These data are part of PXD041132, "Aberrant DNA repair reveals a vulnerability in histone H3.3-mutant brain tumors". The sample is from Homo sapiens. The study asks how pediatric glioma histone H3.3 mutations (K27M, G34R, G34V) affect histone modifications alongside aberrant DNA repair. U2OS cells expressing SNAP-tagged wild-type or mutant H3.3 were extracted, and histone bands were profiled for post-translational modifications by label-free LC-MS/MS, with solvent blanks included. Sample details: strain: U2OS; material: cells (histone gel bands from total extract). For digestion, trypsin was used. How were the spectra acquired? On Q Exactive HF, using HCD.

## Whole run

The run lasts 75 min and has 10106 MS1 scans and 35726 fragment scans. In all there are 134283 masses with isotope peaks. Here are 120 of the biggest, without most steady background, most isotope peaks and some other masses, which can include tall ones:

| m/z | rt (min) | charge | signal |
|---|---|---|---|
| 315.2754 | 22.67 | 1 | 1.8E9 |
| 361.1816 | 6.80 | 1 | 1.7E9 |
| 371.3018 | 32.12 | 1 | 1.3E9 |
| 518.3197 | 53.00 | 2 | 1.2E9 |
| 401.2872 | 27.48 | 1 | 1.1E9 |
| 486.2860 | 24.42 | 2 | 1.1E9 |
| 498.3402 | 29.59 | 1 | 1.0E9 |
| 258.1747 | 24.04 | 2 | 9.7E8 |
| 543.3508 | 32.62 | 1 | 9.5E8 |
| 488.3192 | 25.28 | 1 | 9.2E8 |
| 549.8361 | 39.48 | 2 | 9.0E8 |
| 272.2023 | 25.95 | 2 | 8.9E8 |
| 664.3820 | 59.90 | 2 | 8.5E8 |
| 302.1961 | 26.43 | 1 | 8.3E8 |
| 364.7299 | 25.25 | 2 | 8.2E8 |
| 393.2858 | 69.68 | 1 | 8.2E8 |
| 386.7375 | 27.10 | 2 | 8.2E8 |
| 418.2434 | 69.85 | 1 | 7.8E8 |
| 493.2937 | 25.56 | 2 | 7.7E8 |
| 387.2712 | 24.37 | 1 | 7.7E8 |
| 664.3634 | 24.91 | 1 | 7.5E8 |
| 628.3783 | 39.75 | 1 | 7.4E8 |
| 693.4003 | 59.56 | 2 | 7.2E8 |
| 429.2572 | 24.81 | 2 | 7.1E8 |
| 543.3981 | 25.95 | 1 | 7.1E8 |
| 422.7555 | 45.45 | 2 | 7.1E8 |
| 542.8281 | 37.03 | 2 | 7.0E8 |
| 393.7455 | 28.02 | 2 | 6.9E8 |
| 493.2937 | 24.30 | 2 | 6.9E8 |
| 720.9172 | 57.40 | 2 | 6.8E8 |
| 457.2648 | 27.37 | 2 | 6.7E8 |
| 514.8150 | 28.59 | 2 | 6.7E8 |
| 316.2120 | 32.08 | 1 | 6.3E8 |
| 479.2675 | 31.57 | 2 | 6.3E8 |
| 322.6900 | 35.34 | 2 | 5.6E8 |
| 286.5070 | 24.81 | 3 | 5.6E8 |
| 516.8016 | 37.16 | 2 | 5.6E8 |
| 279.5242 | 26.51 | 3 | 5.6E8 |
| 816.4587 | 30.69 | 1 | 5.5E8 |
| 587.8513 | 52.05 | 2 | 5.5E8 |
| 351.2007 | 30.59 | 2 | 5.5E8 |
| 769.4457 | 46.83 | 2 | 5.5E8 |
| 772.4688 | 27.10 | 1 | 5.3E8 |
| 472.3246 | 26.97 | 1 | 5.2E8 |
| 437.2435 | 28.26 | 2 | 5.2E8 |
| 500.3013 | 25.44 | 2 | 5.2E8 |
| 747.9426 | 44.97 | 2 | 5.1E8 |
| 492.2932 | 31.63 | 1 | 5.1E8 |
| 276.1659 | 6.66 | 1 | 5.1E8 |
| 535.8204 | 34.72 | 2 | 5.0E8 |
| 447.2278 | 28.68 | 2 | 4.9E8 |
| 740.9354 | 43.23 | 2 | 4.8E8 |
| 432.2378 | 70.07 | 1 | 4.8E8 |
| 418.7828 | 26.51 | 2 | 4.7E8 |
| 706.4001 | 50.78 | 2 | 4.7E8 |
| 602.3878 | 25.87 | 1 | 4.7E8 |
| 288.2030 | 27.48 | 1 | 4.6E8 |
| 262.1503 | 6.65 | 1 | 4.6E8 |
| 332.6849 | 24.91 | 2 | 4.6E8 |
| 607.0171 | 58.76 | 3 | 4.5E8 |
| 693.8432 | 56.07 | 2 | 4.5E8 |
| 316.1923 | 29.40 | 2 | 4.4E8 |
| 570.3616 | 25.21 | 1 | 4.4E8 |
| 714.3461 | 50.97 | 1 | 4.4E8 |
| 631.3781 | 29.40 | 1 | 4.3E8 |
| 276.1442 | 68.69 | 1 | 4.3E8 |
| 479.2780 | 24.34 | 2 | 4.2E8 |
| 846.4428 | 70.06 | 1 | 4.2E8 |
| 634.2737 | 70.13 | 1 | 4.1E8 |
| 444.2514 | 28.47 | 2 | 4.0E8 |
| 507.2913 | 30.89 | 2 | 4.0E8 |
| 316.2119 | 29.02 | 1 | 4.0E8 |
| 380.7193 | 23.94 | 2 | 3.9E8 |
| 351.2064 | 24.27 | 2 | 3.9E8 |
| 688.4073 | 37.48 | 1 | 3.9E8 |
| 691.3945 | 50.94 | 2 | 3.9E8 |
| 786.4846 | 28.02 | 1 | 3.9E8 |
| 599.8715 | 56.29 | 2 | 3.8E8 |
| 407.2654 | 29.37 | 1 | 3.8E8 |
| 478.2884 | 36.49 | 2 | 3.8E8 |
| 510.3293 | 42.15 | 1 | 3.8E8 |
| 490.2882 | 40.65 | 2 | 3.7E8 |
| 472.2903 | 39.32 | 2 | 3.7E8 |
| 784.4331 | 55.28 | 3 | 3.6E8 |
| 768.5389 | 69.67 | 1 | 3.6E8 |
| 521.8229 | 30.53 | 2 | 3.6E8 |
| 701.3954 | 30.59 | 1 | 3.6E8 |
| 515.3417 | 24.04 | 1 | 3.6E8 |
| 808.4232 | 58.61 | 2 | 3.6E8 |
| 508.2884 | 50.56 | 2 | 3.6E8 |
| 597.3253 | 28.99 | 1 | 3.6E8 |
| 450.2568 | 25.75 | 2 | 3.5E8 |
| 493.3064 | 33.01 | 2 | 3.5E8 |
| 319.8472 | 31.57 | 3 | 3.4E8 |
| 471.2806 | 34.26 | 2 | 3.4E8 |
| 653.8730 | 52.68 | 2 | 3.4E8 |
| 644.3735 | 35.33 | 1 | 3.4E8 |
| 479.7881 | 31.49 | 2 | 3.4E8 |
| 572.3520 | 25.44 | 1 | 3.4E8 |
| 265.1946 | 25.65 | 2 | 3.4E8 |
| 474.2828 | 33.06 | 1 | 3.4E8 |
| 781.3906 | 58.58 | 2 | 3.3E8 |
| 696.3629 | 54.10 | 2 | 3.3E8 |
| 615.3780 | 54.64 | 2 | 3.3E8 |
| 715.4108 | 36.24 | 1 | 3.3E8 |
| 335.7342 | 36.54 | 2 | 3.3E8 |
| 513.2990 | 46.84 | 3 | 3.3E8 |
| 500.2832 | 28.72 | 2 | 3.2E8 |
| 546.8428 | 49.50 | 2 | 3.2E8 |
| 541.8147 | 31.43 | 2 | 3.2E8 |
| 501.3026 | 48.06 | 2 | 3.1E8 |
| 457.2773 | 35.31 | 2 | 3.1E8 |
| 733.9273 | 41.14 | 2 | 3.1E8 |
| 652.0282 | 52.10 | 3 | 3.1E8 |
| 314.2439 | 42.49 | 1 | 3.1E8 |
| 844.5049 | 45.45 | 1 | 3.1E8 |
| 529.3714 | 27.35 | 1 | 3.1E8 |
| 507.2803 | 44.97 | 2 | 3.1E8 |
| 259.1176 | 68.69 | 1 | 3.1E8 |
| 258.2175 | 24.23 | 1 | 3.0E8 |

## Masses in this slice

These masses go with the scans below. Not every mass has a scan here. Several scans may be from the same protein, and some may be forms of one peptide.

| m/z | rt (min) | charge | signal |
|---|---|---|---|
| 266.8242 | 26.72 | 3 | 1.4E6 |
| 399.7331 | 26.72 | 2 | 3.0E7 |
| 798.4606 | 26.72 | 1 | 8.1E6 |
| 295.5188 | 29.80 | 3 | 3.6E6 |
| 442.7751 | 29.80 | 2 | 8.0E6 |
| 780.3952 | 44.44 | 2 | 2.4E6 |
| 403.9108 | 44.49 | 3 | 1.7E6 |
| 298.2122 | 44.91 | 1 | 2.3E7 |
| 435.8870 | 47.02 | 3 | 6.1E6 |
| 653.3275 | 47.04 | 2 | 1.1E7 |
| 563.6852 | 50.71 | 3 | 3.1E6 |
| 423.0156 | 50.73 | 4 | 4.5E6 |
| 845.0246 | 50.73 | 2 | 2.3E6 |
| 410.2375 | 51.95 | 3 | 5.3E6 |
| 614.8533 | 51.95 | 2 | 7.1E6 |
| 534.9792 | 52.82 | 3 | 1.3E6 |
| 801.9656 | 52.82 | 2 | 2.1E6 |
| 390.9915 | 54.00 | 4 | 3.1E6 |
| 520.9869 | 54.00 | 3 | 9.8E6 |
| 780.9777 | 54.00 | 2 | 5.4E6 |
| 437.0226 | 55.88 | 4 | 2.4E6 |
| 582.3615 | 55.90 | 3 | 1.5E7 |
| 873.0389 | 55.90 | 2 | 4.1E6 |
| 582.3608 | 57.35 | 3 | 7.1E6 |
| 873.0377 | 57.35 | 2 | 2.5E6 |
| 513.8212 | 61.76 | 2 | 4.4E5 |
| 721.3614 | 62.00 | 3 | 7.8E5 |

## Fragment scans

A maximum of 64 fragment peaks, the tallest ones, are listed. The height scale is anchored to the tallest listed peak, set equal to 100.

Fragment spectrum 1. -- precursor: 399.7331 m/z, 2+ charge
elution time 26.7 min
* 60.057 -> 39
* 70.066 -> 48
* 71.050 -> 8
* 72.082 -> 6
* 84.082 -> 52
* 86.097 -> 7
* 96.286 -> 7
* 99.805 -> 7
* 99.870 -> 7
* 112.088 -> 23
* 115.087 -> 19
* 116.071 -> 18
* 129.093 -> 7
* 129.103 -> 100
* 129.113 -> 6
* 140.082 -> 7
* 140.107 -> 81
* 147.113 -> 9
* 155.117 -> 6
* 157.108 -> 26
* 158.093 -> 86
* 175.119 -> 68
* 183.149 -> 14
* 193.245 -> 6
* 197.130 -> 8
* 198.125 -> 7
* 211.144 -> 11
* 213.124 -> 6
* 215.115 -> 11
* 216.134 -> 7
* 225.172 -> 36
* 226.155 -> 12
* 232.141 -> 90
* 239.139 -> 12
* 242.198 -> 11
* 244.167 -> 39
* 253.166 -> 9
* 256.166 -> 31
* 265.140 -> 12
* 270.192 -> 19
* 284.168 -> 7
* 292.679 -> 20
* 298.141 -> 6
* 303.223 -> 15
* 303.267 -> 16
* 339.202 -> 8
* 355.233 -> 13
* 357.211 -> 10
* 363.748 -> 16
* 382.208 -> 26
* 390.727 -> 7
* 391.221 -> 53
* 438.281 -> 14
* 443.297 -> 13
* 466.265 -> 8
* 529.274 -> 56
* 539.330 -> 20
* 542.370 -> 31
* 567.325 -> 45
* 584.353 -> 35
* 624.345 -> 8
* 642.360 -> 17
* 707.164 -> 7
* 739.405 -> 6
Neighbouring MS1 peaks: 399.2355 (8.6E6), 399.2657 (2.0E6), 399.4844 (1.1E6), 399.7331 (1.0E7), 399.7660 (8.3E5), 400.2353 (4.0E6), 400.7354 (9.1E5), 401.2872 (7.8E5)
Fragment annotation: 175.12 y1 +R; 232.14 y2 +G; 529.27 y5 +PAE; 265.14 y5(2+); 642.36 y6 +I; 270.19 b2 +RI; 438.28 b4 +PA; 567.33 b5 +E; 284.17 b5(2+); 624.35 b6 +G; 157.11 y1-H2O; 158.09 y1-NH3; 215.12 y2-NH3; 253.17 b2-NH3; 129.11 a1; 242.20 a2; 539.33 a5; 390.73 p-H2O(2+); 391.22 p-NH3(2+); 183.15 internal-IP-CO; 211.14 internal-IP; 298.14 internal-PAE; 70.07 imm(P); 86.10 imm(L/I); 112.09 imm(R-NH3)
Match: RIPAEGR - 95%
Protein: Glyoxylate reductase/hydroxypyruvate reductase (GRHPR, Q9UBQ7)

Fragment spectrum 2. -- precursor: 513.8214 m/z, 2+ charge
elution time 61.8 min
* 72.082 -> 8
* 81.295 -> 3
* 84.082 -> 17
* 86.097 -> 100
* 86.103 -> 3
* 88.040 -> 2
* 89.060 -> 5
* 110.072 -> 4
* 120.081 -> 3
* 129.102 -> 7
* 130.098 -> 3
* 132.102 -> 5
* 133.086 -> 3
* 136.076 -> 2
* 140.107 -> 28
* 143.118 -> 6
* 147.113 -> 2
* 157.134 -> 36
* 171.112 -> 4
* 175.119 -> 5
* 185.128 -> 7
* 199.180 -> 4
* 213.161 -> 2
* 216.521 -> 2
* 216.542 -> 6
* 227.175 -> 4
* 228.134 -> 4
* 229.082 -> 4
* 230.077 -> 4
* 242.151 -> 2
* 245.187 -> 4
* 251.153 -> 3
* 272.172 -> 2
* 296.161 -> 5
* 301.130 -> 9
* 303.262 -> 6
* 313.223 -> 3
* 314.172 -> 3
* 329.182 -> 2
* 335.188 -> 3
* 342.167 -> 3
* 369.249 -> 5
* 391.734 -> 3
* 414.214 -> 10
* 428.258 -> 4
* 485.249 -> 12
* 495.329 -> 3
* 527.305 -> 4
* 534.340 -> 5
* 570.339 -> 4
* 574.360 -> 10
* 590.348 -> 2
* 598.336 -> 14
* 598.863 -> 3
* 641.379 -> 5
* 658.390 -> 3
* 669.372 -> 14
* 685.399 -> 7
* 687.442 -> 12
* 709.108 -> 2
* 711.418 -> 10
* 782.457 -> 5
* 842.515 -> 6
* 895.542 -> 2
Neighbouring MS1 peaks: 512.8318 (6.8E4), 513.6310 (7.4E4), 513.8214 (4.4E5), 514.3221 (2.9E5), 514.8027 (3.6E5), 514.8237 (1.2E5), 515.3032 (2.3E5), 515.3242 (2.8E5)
Fragment annotation: 132.10 y1 +L; 245.19 y2 +L; 495.33 y4 +HI; 658.39 y5 +Y; 842.52 y6 +K(prop); 185.13 b2 +AL; 369.25 b3 +K(prop); 669.37 b5 +YH; 335.19 b5(2+); 782.46 b6 +I; 391.73 b6(2+); 895.54 b7 +L; 227.18 y2-H2O; 157.13 a2; 641.38 a5; 251.15 internal-HI; 301.13 internal-YH; 414.21 internal-YHI; 485.25 internal-K(prop)YH; 598.34 internal-LK(prop)YH; 86.10 imm(L/I); 110.07 imm(H); 136.08 imm(Y)
Match: ALK(prop)YHILL - 90%
Protein: EARP and GARP complex-interacting protein 1 (EIPR1, Q53HC9)

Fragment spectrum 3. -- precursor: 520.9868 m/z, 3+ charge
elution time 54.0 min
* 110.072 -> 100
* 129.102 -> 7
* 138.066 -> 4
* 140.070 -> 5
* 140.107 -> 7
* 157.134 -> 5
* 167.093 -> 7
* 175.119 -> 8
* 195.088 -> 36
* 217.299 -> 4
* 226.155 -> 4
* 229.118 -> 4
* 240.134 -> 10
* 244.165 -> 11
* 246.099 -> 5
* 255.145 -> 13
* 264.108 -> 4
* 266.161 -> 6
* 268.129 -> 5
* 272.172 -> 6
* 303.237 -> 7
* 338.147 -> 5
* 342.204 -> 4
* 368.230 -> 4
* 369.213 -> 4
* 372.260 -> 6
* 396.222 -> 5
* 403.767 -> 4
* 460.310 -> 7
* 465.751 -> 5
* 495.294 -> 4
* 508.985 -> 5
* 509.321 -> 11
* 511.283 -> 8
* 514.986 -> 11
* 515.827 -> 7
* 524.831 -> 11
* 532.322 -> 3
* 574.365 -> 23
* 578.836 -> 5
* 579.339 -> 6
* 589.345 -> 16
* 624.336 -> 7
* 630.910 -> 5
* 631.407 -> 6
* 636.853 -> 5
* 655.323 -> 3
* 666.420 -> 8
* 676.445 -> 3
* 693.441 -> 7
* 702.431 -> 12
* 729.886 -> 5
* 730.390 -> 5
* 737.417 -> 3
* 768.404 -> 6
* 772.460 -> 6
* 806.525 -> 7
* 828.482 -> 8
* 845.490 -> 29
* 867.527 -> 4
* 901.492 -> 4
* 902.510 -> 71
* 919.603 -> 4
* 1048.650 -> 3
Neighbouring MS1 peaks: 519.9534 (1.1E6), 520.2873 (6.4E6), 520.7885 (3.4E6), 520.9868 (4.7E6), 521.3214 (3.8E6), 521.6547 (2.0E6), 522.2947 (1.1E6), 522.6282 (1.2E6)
Fragment annotation: 244.17 y2 +PK; 372.26 y3 +K; 509.32 y4 +H; 693.44 y5 +K(prop); 806.53 y6 +L; 403.77 y6(2+); 919.60 y7 +L; 460.31 y7(2+); 1048.65 y8 +E; 524.83 y8(2+); 574.37 y9(2+) +V; 630.91 y10(2+) +L; 666.42 y11(2+) +A; 129.10 y1-H2O; 226.16 y2-H2O; 515.83 y8-H2O(2+); 396.22 b4-H2O; 495.29 b5-H2O; 624.34 b6-H2O; 737.42 b7-H2O; 514.99 p-H2O(3+); 342.20 internal-LVE; 110.07 imm(H); 631.41 y10(2+) 13C
Match: QTALVELLK(prop)HKPK - 90%
Protein: Albumin (ALB, P02769, Bos taurus), a common contaminant

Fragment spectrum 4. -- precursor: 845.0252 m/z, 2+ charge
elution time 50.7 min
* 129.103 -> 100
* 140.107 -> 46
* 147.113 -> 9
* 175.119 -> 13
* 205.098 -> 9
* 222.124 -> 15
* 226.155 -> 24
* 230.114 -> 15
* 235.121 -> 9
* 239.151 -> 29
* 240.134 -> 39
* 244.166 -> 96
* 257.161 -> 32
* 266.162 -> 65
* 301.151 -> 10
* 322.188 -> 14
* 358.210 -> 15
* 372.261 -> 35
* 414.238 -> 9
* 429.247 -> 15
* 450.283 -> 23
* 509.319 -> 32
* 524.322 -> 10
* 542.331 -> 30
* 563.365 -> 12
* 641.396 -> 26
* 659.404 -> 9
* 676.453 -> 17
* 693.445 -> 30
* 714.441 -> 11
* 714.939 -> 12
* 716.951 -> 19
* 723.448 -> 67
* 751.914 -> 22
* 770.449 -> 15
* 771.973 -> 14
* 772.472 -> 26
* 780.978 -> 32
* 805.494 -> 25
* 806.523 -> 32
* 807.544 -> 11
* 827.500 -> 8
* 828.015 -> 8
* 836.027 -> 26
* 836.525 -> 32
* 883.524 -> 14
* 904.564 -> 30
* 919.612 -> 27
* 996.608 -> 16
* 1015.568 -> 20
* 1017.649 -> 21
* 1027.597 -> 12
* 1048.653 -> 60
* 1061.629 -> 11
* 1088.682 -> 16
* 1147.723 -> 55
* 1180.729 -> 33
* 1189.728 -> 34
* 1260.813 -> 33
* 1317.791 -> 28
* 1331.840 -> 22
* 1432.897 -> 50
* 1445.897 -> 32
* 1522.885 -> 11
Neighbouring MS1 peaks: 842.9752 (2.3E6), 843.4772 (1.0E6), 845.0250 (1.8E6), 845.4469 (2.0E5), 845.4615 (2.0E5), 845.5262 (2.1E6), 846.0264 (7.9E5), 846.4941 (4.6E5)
Compared with scan 3, this peptide measures about 128.10 Da heavier. Shared peaks include scan 3's y2, y3, y4, y5, y6, y7 and y8.
Fragment annotation: 147.11 y1 +K; 244.17 y2 +P; 372.26 y3 +K; 509.32 y4 +H; 693.45 y5 +K(prop); 806.52 y6 +L; 919.61 y7 +L; 1048.65 y8 +E; 1147.72 y9 +V; 1260.81 y10 +L; 1331.84 y11 +A; 1432.90 y12 +T; 716.95 y12(2+); 780.98 y13(2+) +Q; 257.16 b2 +KQ; 358.21 b3 +T; 429.25 b4 +A; 542.33 b5 +L; 641.40 b6 +V; 770.45 b7 +E; 883.52 b8 +L; 996.61 b9 +L; 1180.73 b10 +K(prop); 1317.79 b11 +H; 659.40 b11(2+); 1445.90 b12 +K; 723.45 b12(2+); 771.97 b13(2+) +P; 129.10 y1-H2O; 226.16 y2-H2O; 772.47 y13-NH3(2+); 239.15 b2-H2O; 240.13 b2-NH3; 524.32 b5-H2O; 714.44 b12-H2O(2+); 714.94 b12-NH3(2+); 836.03 p-H2O(2+); 230.11 internal-QT; 266.16 internal-HK; 301.15 internal-QTA; 322.19 internal-K(prop)H; 414.24 internal-QTAL; 450.28 internal-K(prop)HK; 563.37 internal-LK(prop)HK; 836.53 p-H2O(2+) 13C
Match: KQTALVELLK(prop)HKPK - 90%
Protein: Albumin (ALB, P02769, Bos taurus), a common contaminant

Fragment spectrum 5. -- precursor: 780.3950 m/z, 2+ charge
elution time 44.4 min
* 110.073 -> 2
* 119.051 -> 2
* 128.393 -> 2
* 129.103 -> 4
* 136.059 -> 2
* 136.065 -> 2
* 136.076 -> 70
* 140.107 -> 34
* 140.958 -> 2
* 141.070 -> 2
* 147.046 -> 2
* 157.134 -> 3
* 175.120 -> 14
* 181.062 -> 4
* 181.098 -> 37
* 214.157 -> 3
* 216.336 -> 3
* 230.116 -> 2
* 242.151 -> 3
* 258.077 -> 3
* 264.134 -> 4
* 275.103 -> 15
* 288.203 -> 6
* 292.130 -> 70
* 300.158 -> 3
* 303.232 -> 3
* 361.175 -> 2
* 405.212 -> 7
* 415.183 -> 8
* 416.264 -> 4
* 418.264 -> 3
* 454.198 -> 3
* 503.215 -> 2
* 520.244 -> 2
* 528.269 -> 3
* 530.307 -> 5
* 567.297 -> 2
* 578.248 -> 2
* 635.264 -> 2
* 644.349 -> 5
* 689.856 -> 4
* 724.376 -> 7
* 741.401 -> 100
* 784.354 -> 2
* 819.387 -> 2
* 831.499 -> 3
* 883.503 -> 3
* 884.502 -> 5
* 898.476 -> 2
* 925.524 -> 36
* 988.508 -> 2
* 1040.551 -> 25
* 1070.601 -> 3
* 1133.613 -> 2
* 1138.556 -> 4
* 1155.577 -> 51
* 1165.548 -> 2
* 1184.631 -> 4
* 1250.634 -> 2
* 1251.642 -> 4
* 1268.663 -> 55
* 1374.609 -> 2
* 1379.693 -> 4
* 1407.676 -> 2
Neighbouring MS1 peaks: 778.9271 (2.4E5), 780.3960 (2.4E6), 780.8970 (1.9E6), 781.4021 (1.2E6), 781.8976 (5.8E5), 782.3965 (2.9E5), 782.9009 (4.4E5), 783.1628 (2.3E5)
Fragment annotation: 175.12 y1 +R; 288.20 y2 +I; 416.26 y3 +Q; 530.31 y4 +N; 644.35 y5 +N; 741.40 y6 +P; 925.52 y7 +K(prop); 1040.55 y8 +D; 1155.58 y9 +D; 1268.66 y10 +I; 292.13 b2 +YQ; 405.21 b3 +I; 520.24 b4 +D; 635.26 b5 +D; 819.39 b6 +K(prop); 724.38 y6-NH3; 1138.56 y9-NH3; 1251.64 y10-NH3; 1379.69 y11-NH3; 689.86 y11-H2O(2+); 275.10 b2-NH3; 503.22 b4-NH3; 264.13 a2; 214.16 internal-QI-CO; 242.15 internal-QI; 300.16 internal-DK(prop); 415.18 internal-DDK(prop); 528.27 internal-IDDK(prop); 136.08 imm(Y)
Match: YQIDDK(prop)PNNQIR - 90%
Protein: Large ribosomal subunit protein mL65 (MRPS30, Q9NP92)

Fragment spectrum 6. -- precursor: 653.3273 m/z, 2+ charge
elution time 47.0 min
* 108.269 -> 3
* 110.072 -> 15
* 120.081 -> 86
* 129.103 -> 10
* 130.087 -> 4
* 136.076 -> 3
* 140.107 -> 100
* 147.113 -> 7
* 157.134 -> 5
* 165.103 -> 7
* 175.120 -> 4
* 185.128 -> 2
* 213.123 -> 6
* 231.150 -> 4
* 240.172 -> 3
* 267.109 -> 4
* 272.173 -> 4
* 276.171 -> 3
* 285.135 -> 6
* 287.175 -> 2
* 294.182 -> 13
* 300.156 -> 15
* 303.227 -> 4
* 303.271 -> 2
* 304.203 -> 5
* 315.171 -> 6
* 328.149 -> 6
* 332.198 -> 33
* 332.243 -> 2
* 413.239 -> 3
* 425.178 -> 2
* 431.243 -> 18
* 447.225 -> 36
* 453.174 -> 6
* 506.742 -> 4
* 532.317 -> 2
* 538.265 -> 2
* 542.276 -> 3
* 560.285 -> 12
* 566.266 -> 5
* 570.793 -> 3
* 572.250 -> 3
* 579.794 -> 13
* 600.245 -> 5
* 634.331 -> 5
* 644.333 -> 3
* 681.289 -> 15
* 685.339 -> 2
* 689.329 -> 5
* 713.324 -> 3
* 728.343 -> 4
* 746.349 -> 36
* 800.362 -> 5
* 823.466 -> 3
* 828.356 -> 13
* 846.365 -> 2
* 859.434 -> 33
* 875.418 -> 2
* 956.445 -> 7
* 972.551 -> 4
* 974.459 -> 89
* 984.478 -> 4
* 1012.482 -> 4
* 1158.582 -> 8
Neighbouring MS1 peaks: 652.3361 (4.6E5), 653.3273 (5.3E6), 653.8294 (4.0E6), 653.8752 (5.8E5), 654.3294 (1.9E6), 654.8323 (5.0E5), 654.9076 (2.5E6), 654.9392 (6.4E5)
Fragment annotation: 147.11 y1 +K; 294.18 y2 +F; 431.24 y3 +H; 560.29 y4 +E; 689.33 y5 +E; 746.35 y6 +G; 859.43 y7 +L; 974.46 y8 +D; 1158.58 y9 +K(prop); 579.79 y9(2+); 332.20 b2 +FK(prop); 447.23 b3 +D; 875.42 b7; 1012.48 b8 +H; 506.74 b8(2+); 129.10 y1-H2O; 130.09 y1-NH3; 276.17 y2-H2O; 542.28 y4-H2O; 728.34 y6-H2O; 956.45 y8-H2O; 570.79 y9-H2O(2+); 315.17 b2-NH3; 304.20 a2; 984.48 a8; 267.11 internal-EH; 285.14 internal-HF; 300.16 internal-K(prop)D; 413.24 internal-K(prop)DL; 453.17 internal-GEEH; 110.07 imm(H); 120.08 imm(F)
Match: FK(prop)DLGEEHFK - 90%
Protein: Albumin (ALB, P02769, Bos taurus), a common contaminant

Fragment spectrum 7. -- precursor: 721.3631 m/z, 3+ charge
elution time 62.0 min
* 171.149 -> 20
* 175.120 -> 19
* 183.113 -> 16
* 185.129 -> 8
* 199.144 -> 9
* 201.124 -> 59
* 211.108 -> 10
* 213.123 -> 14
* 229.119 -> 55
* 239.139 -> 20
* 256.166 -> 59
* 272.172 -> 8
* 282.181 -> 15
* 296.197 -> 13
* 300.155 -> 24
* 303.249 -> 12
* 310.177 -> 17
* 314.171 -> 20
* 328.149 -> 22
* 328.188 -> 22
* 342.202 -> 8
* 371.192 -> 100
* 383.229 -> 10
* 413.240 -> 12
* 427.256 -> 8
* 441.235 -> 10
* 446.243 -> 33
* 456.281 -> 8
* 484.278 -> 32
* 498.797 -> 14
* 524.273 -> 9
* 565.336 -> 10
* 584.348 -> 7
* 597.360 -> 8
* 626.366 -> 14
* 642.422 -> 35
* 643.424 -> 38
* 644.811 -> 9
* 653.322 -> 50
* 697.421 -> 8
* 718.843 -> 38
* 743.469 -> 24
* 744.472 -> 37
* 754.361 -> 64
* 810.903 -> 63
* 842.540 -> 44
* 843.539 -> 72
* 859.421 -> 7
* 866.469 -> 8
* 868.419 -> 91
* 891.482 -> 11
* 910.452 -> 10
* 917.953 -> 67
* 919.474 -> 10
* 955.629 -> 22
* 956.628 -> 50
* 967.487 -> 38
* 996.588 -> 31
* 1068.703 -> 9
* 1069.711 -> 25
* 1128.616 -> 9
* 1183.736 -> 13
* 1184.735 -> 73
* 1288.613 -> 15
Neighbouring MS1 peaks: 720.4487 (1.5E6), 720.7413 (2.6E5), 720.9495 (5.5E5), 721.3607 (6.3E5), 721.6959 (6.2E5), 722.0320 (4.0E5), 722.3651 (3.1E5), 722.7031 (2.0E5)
Fragment annotation: 175.12 y1 +R; 891.48 y7; 446.24 y7(2+); 653.32 y11(2+); 718.84 y12(2+) +M; 754.36 y13(2+) +A; 810.90 y14(2+) +L; 868.42 y15(2+) +D; 917.95 y16(2+) +V; 967.49 y17(2+) +V; 229.12 b2 +EV; 328.19 b3 +V; 427.26 b4 +V; 1288.61 y11-NH3; 644.81 y11-NH3(2+); 859.42 y15-H2O(2+); 211.11 b2-H2O; 310.18 b3-H2O; 524.27 b5-H2O; 201.12 a2; 171.15 internal-VV-CO; 185.13 internal-LA; 199.14 internal-VV; 300.16 internal-DLA; 314.17 internal-VVD; 413.24 internal-VVVD
Match: EVVVDLAMPMADGREFNLR - 99%
Protein: Prostacyclin synthase (PTGIS, Q16647)

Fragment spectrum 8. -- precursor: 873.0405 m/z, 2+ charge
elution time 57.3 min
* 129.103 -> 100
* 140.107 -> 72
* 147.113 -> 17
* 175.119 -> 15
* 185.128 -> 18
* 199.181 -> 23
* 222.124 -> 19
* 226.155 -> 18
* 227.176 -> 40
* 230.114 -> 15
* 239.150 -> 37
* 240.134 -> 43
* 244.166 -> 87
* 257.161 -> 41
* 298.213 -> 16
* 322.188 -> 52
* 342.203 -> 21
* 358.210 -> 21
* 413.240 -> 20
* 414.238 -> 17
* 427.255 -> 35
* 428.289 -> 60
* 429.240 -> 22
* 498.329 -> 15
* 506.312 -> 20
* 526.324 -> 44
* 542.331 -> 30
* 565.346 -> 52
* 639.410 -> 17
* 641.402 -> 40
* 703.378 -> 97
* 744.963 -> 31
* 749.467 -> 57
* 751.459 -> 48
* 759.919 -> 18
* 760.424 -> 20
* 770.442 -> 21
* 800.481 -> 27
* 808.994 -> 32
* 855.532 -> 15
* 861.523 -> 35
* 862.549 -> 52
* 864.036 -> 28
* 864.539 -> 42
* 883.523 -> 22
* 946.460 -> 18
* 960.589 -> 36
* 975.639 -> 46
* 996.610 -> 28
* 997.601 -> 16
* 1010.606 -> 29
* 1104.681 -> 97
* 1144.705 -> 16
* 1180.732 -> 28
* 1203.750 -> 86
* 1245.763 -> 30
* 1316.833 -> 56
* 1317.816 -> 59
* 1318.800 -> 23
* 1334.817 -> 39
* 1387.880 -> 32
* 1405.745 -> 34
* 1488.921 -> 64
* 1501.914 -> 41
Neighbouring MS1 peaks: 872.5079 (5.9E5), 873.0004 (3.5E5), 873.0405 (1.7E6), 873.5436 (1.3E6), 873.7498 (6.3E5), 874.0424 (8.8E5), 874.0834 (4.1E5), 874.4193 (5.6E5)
Relative to scan 4, this peptide measures about 56.03 Da heavier. The peaks in common include scan 4's b5, b6, b7, b8, b9, b10, y1 and y2. Moved by the same mass, divided by the ion's charge: scan 4's b12 to 1501.91, b12(2+) to 751.46, y3 to 428.29, y4 to 565.35, y5 to 749.47.
Fragment annotation: 147.11 y1 +K; 244.17 y2 +P; 428.29 y3 +K(prop); 565.35 y4 +H; 749.47 y5 +K(prop); 862.55 y6 +L; 975.64 y7 +L; 1104.68 y8 +E; 1203.75 y9 +V; 1316.83 y10 +L; 1387.88 y11 +A; 1488.92 y12 +T; 744.96 y12(2+); 808.99 y13(2+) +Q; 257.16 b2 +KQ; 358.21 b3 +T; 542.33 b5 +AL; 641.40 b6 +V; 770.44 b7 +E; 883.52 b8 +L; 996.61 b9 +L; 1180.73 b10 +K(prop); 1501.91 b12 +HK(prop); 751.46 b12(2+); 129.10 y1-H2O; 226.16 y2-H2O; 800.48 y13-NH3(2+); 239.15 b2-H2O; 240.13 b2-NH3; 855.53 a8; 864.04 p-H2O(2+); 185.13 internal-AL; 199.18 internal-LL-CO; 227.18 internal-LL; 230.11 internal-QT; 298.21 internal-LK(prop); 322.19 internal-K(prop)H; 342.20 internal-LVE; 413.24 internal-ALVE; 414.24 internal-QTAL; 506.31 internal-K(prop)HK(prop); 864.54 p-H2O(2+) 13C
Match: KQTALVELLK(prop)HK(prop)PK - 90%
Protein: Albumin (ALB, P02769, Bos taurus), a common contaminant

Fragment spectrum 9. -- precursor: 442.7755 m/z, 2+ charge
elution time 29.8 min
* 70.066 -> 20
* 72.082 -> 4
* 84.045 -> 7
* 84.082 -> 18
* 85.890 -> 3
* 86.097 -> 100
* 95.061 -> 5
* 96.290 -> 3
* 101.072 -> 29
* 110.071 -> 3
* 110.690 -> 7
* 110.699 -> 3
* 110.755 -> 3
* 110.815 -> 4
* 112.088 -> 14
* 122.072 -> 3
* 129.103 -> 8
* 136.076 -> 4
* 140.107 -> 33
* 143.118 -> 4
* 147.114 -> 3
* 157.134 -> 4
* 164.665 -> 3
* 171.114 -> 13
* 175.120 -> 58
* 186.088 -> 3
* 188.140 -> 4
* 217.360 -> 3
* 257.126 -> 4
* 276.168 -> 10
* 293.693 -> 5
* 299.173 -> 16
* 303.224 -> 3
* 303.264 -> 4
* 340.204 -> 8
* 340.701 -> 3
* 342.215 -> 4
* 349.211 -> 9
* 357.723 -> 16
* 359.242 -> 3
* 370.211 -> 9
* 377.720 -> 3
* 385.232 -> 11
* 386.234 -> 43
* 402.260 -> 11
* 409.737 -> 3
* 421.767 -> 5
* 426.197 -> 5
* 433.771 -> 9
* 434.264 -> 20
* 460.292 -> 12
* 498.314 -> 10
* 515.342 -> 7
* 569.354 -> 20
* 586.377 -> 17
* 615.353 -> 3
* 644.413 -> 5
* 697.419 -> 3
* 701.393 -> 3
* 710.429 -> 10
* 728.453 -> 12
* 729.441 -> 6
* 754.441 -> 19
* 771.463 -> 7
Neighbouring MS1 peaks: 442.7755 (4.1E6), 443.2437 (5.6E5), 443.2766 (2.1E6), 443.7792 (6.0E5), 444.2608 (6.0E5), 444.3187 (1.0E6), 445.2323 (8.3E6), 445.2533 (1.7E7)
Fragment annotation: 175.12 y1 +R; 402.26 y3 +AR; 515.34 y4 +I; 586.38 y5 +A; 293.69 y5(2+); 357.72 y6(2+) +Q; 771.46 y7 +G; 386.23 y7(2+); 171.11 b2 +IG; 299.17 b3 +Q; 370.21 b4 +A; 710.43 b7 +IAR; 385.23 y3-NH3; 498.31 y4-NH3; 569.35 y5-NH3; 697.42 y6-NH3; 349.21 y6-NH3(2+); 754.44 y7-NH3; 377.72 y7-NH3(2+); 143.12 a2; 342.22 a4; 433.77 p-H2O(2+); 434.26 p-NH3(2+); 186.09 internal-GQ; 257.13 internal-GQA; 84.05 imm(Q-NH3); 86.10 imm(L/I); 101.07 imm(Q); 112.09 imm(R-NH3)
Match: IGQAIARR - 80%; or LGQAIARR - 15%
The sequence fits with Ile and with Leu.
Protein: Glyoxylate reductase/hydroxypyruvate reductase (GRHPR, Q9UBQ7)

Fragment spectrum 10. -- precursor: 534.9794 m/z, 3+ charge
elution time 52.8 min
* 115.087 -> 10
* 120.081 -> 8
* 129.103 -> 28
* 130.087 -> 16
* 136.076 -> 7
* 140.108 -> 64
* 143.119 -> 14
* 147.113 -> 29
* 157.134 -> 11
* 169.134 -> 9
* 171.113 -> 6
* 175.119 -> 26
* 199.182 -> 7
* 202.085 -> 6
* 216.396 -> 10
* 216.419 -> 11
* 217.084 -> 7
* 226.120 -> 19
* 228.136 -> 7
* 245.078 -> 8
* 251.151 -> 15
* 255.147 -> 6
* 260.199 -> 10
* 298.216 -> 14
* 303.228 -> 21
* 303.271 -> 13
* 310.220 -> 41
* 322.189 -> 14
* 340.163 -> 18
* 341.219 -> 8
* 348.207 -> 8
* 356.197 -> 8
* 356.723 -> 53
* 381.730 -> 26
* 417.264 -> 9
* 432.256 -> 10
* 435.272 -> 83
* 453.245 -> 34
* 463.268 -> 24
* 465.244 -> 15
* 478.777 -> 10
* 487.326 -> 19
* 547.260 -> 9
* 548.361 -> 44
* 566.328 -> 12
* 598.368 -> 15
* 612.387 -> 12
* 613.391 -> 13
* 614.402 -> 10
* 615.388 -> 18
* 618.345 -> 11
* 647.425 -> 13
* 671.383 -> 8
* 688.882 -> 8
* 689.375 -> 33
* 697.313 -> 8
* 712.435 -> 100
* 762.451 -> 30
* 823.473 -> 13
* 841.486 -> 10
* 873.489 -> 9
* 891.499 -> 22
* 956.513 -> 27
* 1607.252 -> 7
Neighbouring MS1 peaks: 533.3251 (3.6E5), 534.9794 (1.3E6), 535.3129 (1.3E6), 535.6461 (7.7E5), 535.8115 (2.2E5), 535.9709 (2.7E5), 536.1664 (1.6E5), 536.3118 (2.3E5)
Fragment annotation: 147.11 y1 +K; 260.20 y2 +I; 487.33 y4 +NL; 615.39 y5 +Q; 712.44 y6 +P; 356.72 y6(2+); 841.49 y7 +E; 956.51 y8 +D; 298.22 b2 +LK(prop); 435.27 b3 +H; 548.36 b4 +L; 647.43 b5 +V; 762.45 b6 +D; 381.73 b6(2+); 891.50 b7 +E; 129.10 y1-H2O; 130.09 y1-NH3; 348.21 y6-NH3(2+); 823.47 y7-H2O; 417.26 b3-H2O; 873.49 b7-H2O; 217.08 internal-DE-CO; 226.12 internal-PQ; 228.14 internal-NL; 245.08 internal-DE; 251.15 internal-HL; 322.19 internal-K(prop)H; 340.16 internal-PQN; 341.22 internal-NLI; 356.20 internal-QNL; 453.25 internal-PQNL; 566.33 internal-PQNLI
Match: LK(prop)HLVDEPQNLIK - 90%
Protein: Albumin (ALB, P02769, Bos taurus), a common contaminant

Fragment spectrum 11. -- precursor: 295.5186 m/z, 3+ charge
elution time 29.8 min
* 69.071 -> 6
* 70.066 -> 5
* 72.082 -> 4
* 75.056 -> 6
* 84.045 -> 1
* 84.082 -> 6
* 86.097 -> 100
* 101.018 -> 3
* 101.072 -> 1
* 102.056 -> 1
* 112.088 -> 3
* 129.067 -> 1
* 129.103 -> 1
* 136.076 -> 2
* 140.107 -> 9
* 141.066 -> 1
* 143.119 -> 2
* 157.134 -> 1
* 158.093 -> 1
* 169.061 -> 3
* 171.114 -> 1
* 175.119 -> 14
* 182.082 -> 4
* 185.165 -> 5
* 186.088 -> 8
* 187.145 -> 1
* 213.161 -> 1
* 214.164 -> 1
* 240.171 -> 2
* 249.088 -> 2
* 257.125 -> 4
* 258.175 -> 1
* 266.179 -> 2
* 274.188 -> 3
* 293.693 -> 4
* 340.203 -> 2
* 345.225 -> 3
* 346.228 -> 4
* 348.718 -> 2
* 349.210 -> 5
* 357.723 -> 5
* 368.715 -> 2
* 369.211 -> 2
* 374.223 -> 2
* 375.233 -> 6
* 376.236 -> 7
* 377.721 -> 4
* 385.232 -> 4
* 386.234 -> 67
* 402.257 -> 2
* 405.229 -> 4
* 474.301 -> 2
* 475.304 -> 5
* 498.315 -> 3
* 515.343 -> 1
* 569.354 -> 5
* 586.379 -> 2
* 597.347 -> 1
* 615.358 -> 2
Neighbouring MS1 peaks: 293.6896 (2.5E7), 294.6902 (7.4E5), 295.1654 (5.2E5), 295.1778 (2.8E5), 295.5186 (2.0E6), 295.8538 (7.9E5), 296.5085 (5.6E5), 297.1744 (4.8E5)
Fragment annotation: 175.12 y1 +R; 402.26 y3 +AR; 515.34 y4 +I; 258.18 y4(2+); 586.38 y5 +A; 293.69 y5(2+); 357.72 y6(2+) +Q; 386.23 y7(2+) +G; 171.11 b2 +IG; 158.09 y1-NH3; 385.23 y3-NH3; 498.32 y4-NH3; 569.35 y5-NH3; 349.21 y6-NH3(2+); 377.72 y7-NH3(2+); 143.12 a2; 186.09 internal-GQ; 257.13 internal-GQA; 84.05 imm(Q-NH3); 86.10 imm(L/I); 101.07 imm(Q); 112.09 imm(R-NH3)
Match: IGQAIARR - 80%; or LGQAIARR - 15%
The sequence fits with Ile and with Leu.
Protein: Glyoxylate reductase/hydroxypyruvate reductase (GRHPR, Q9UBQ7)

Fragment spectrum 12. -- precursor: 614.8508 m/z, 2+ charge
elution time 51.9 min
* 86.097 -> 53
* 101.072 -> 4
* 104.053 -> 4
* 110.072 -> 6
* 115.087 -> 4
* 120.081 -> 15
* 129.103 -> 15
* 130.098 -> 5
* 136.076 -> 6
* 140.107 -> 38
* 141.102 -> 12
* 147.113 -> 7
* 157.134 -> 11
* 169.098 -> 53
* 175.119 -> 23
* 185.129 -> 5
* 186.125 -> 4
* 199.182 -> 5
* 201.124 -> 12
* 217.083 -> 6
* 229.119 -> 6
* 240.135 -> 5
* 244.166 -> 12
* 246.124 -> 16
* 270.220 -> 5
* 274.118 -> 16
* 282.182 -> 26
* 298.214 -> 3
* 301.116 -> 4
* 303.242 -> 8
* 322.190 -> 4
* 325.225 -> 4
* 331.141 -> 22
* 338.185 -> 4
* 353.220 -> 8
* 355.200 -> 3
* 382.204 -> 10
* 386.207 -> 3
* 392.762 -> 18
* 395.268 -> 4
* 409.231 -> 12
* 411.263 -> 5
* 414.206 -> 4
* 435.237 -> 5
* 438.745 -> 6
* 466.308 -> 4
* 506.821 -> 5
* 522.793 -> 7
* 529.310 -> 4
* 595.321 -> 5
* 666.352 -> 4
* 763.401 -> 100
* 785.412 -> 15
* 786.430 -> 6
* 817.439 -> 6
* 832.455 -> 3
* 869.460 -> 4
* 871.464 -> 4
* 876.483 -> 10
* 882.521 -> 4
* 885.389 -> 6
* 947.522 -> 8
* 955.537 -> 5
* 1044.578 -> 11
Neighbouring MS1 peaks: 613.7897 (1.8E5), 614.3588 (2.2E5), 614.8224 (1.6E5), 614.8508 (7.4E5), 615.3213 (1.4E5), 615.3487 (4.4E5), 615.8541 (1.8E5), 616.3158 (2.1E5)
Fragment annotation: 175.12 y1 +R; 409.23 y3 +PH; 595.32 y4 +W; 666.35 y5 +A; 763.40 y6 +P; 382.20 y6(2+); 876.48 y7 +L; 438.75 y7(2+); 947.52 y8 +A; 1044.58 y9 +P; 522.79 y9(2+); 185.13 b2 +LA; 282.18 b3 +P; 353.22 b4 +A; 466.31 b5 +L; 157.13 a2; 325.23 a4; 141.10 internal-AP-CO; 169.10 internal-AP; 240.14 internal-APA; 86.10 imm(L/I); 110.07 imm(H)
Match: LAPALPAWPHR - 99%
Protein: 28S rRNA (cytosine-C(5))-methyltransferase (NSUN5, Q96P11)

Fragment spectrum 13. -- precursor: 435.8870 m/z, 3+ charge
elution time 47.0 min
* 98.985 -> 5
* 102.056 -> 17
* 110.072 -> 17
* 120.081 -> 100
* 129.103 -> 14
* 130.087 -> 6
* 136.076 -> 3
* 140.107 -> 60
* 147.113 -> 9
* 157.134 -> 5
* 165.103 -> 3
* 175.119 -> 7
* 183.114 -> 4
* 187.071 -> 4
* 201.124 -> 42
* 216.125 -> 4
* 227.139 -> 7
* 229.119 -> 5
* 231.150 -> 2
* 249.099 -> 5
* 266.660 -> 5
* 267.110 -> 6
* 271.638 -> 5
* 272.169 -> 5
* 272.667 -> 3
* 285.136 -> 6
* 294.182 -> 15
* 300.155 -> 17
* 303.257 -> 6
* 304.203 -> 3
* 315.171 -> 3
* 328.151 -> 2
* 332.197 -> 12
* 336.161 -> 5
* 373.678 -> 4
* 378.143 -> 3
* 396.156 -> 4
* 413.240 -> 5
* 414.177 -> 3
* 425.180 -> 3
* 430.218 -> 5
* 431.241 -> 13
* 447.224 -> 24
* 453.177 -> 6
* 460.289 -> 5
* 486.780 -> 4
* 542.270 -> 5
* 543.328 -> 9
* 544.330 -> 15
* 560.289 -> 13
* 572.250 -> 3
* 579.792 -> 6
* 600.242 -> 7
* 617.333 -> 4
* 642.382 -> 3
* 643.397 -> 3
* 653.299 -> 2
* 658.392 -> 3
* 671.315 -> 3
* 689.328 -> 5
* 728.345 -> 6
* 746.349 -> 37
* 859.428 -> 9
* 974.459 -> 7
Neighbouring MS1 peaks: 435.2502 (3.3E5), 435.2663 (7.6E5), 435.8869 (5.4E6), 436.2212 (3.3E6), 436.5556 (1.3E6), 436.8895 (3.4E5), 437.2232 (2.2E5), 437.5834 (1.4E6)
The same neutral mass as scan 6, in a different charge state and at about the same time. Shared peaks include scan 6's y2, y3, y4, y5, y6, y7, y8 and y9(2+).
Fragment annotation: 147.11 y1 +K; 294.18 y2 +F; 431.24 y3 +H; 216.13 y3(2+); 560.29 y4 +E; 689.33 y5 +E; 746.35 y6 +G; 373.68 y6(2+); 859.43 y7 +L; 430.22 y7(2+); 974.46 y8 +D; 579.79 y9(2+) +K(prop); 332.20 b2 +FK(prop); 447.22 b3 +D; 617.33 b5 +LG; 129.10 y1-H2O; 130.09 y1-NH3; 542.27 y4-H2O; 271.64 y4-H2O(2+); 671.32 y5-H2O; 336.16 y5-H2O(2+); 728.35 y6-H2O; 315.17 b2-NH3; 304.20 a2; 187.07 internal-GE; 201.12 internal-DL-CO; 229.12 internal-DL; 249.10 internal-EH-H2O; 267.11 internal-EH; 285.14 internal-HF; 300.16 internal-K(prop)D; 378.14 internal-EEH-H2O; 396.16 internal-EEH; 413.24 internal-K(prop)DL; 414.18 internal-EHF; 453.18 internal-GEEH; 102.06 imm(E); 110.07 imm(H); 120.08 imm(F)
Match: FK(prop)DLGEEHFK - 90%
Protein: Albumin (ALB, P02769, Bos taurus), a common contaminant

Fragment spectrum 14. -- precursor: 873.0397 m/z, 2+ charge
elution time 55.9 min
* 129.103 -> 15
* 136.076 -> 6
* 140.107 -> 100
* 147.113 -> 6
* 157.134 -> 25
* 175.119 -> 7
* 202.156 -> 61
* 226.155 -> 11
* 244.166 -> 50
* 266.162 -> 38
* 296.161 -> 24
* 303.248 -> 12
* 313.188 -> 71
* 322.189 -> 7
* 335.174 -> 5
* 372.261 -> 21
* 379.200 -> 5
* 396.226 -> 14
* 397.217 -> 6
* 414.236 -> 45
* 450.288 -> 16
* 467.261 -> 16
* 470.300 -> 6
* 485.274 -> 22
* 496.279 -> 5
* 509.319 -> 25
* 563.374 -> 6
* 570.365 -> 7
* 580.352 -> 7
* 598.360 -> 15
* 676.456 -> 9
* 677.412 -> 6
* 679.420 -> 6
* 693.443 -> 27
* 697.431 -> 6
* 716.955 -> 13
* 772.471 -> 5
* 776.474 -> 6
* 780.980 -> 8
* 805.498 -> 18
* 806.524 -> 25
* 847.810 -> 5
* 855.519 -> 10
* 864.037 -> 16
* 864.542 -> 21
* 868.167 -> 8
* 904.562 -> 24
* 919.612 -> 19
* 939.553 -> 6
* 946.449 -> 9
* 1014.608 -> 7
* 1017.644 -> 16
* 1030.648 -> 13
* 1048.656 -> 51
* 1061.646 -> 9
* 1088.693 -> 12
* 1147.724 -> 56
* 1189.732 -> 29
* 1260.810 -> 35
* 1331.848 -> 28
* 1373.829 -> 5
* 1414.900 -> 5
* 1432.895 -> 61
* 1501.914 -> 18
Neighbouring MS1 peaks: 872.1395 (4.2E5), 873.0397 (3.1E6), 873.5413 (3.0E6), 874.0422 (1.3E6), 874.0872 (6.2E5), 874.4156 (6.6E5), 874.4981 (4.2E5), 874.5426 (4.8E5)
The same precursor as scan 8. A modification may sit on another residue here, which would move the fragments between the two sites. Recurring here: scan 8's b12, y1 and y2.
Fragment annotation: 147.11 y1 +K; 244.17 y2 +P; 372.26 y3 +K; 509.32 y4 +H; 693.44 y5 +K(prop); 806.52 y6 +L; 919.61 y7 +L; 1048.66 y8 +E; 1147.72 y9 +V; 1260.81 y10 +L; 1331.85 y11 +A; 1432.90 y12 +T; 716.96 y12(2+); 780.98 y13(2+) +Q; 313.19 b2 +K(prop)Q; 414.24 b3 +T; 485.27 b4 +A; 598.36 b5 +L; 697.43 b6 +V; 939.55 b8 +EL; 1373.83 b11 +LK(prop)H; 1501.91 b12 +K; 129.10 y1-H2O; 226.16 y2-H2O; 1030.65 y8-H2O; 772.47 y13-NH3(2+); 296.16 b2-NH3; 396.23 b3-H2O; 467.26 b4-H2O; 580.35 b5-H2O; 679.42 b6-H2O; 157.13 a1; 570.37 a5; 864.04 p-H2O(2+); 266.16 internal-HK; 322.19 internal-K(prop)H; 864.54 p-H2O(2+) 13C
Match: K(prop)QTALVELLK(prop)HKPK - 90%
Protein: Albumin (ALB, P02769, Bos taurus), a common contaminant

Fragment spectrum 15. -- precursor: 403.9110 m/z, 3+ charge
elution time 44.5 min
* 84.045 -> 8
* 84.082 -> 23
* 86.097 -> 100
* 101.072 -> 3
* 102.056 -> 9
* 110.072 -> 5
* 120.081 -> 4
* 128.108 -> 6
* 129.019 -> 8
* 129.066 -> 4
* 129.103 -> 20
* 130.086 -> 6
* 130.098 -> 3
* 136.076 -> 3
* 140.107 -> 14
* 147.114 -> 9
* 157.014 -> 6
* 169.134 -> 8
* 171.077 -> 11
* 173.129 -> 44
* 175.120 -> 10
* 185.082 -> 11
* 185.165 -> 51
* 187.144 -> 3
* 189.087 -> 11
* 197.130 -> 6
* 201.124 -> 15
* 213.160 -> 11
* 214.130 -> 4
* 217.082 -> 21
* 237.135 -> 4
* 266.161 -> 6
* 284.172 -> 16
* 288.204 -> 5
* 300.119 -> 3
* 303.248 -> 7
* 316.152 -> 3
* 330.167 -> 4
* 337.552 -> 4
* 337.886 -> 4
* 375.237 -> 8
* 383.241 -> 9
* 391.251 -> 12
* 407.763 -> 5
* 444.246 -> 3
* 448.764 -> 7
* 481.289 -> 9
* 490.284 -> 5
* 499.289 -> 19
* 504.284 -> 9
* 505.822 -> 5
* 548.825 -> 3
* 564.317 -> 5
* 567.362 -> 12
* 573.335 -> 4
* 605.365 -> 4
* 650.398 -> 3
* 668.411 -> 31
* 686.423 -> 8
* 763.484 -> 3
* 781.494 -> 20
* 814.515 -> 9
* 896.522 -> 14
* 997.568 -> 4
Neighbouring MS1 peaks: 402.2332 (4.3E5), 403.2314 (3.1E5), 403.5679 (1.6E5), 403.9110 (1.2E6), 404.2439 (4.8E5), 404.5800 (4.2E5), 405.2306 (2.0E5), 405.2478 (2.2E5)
Fragment annotation: 147.11 y1 +K; 284.17 y2 +H; 383.24 y3 +V; 567.36 y4 +K(prop); 668.41 y5 +T; 781.49 y6 +L; 391.25 y6(2+); 896.52 y7 +D; 448.76 y7(2+); 997.57 y8 +T; 499.29 y8(2+); 548.83 y9(2+) +V; 213.16 b2 +LV; 129.10 y1-H2O; 130.09 y1-NH3; 266.16 y2-H2O; 650.40 y5-H2O; 763.48 y6-H2O; 490.28 y8-H2O(2+); 185.17 a2; 605.37 p(2+); 173.13 internal-VT-CO; 189.09 internal-TD-CO; 201.12 internal-VT; 217.08 internal-TD; 237.14 internal-VH; 316.15 internal-VTD; 330.17 internal-TDL; 84.08 imm(K-NH3); 86.10 imm(L/I); 110.07 imm(H)
Match: LVTDLTK(prop)VHK - 90%
Protein: Albumin (ALB, P02769, Bos taurus), a common contaminant

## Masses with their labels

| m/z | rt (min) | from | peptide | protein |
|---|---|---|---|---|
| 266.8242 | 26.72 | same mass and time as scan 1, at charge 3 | RIPAEGR | GRHPR |
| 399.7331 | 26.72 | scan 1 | RIPAEGR | GRHPR |
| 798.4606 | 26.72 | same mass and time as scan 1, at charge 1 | RIPAEGR | GRHPR |
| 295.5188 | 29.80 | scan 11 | IGQAIARR (I or L uncertain) | GRHPR |
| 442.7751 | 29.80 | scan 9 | IGQAIARR (I or L uncertain) | GRHPR |
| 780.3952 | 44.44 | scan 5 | YQIDDK(prop)PNNQIR | MRPS30 |
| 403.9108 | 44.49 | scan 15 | LVTDLTK(prop)VHK | ALB of Bos taurus, a contaminant |
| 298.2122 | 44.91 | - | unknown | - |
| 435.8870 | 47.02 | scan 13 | FK(prop)DLGEEHFK | ALB of Bos taurus, a contaminant |
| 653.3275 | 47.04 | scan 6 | FK(prop)DLGEEHFK | ALB of Bos taurus, a contaminant |
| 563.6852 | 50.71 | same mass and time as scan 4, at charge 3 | KQTALVELLK(prop)HKPK | ALB of Bos taurus, a contaminant |
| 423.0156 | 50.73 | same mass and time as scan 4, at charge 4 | KQTALVELLK(prop)HKPK | ALB of Bos taurus, a contaminant |
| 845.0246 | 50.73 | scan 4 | KQTALVELLK(prop)HKPK | ALB of Bos taurus, a contaminant |
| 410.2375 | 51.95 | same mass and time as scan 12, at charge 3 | LAPALPAWPHR | NSUN5 |
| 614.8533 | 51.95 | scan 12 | LAPALPAWPHR | NSUN5 |
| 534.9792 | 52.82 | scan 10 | LK(prop)HLVDEPQNLIK | ALB of Bos taurus, a contaminant |
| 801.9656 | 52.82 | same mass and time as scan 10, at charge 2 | LK(prop)HLVDEPQNLIK | ALB of Bos taurus, a contaminant |
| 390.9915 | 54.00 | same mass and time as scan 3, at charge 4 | QTALVELLK(prop)HKPK | ALB of Bos taurus, a contaminant |
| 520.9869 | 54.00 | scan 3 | QTALVELLK(prop)HKPK | ALB of Bos taurus, a contaminant |
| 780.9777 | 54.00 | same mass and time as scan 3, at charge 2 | QTALVELLK(prop)HKPK | ALB of Bos taurus, a contaminant |
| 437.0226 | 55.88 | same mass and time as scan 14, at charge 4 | K(prop)QTALVELLK(prop)HKPK | ALB of Bos taurus, a contaminant |
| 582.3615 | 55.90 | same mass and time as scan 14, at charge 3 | K(prop)QTALVELLK(prop)HKPK | ALB of Bos taurus, a contaminant |
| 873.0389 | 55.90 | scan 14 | K(prop)QTALVELLK(prop)HKPK | ALB of Bos taurus, a contaminant |
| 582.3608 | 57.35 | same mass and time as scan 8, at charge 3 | KQTALVELLK(prop)HK(prop)PK | ALB of Bos taurus, a contaminant |
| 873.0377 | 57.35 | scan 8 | KQTALVELLK(prop)HK(prop)PK | ALB of Bos taurus, a contaminant |
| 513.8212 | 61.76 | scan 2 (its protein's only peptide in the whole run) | ALK(prop)YHILL | EIPR1 (rests on one peptide) |
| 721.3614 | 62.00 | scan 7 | EVVVDLAMPMADGREFNLR | PTGIS |

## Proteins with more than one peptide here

- Scans 1, 9 and 11: 2 peptides of Glyoxylate reductase/hydroxypyruvate reductase (GRHPR, Q9UBQ7). These scans cover residues 14-20 and 164-171 of its 328 residues.
- Scans 3, 4, 6, 8, 10, 13, 14 and 15: 5 peptides of Albumin (ALB, P02769, Bos taurus), a common contaminant. These scans cover residues 35-44, 257-266, 400-412 and 548-561 of its 607 residues.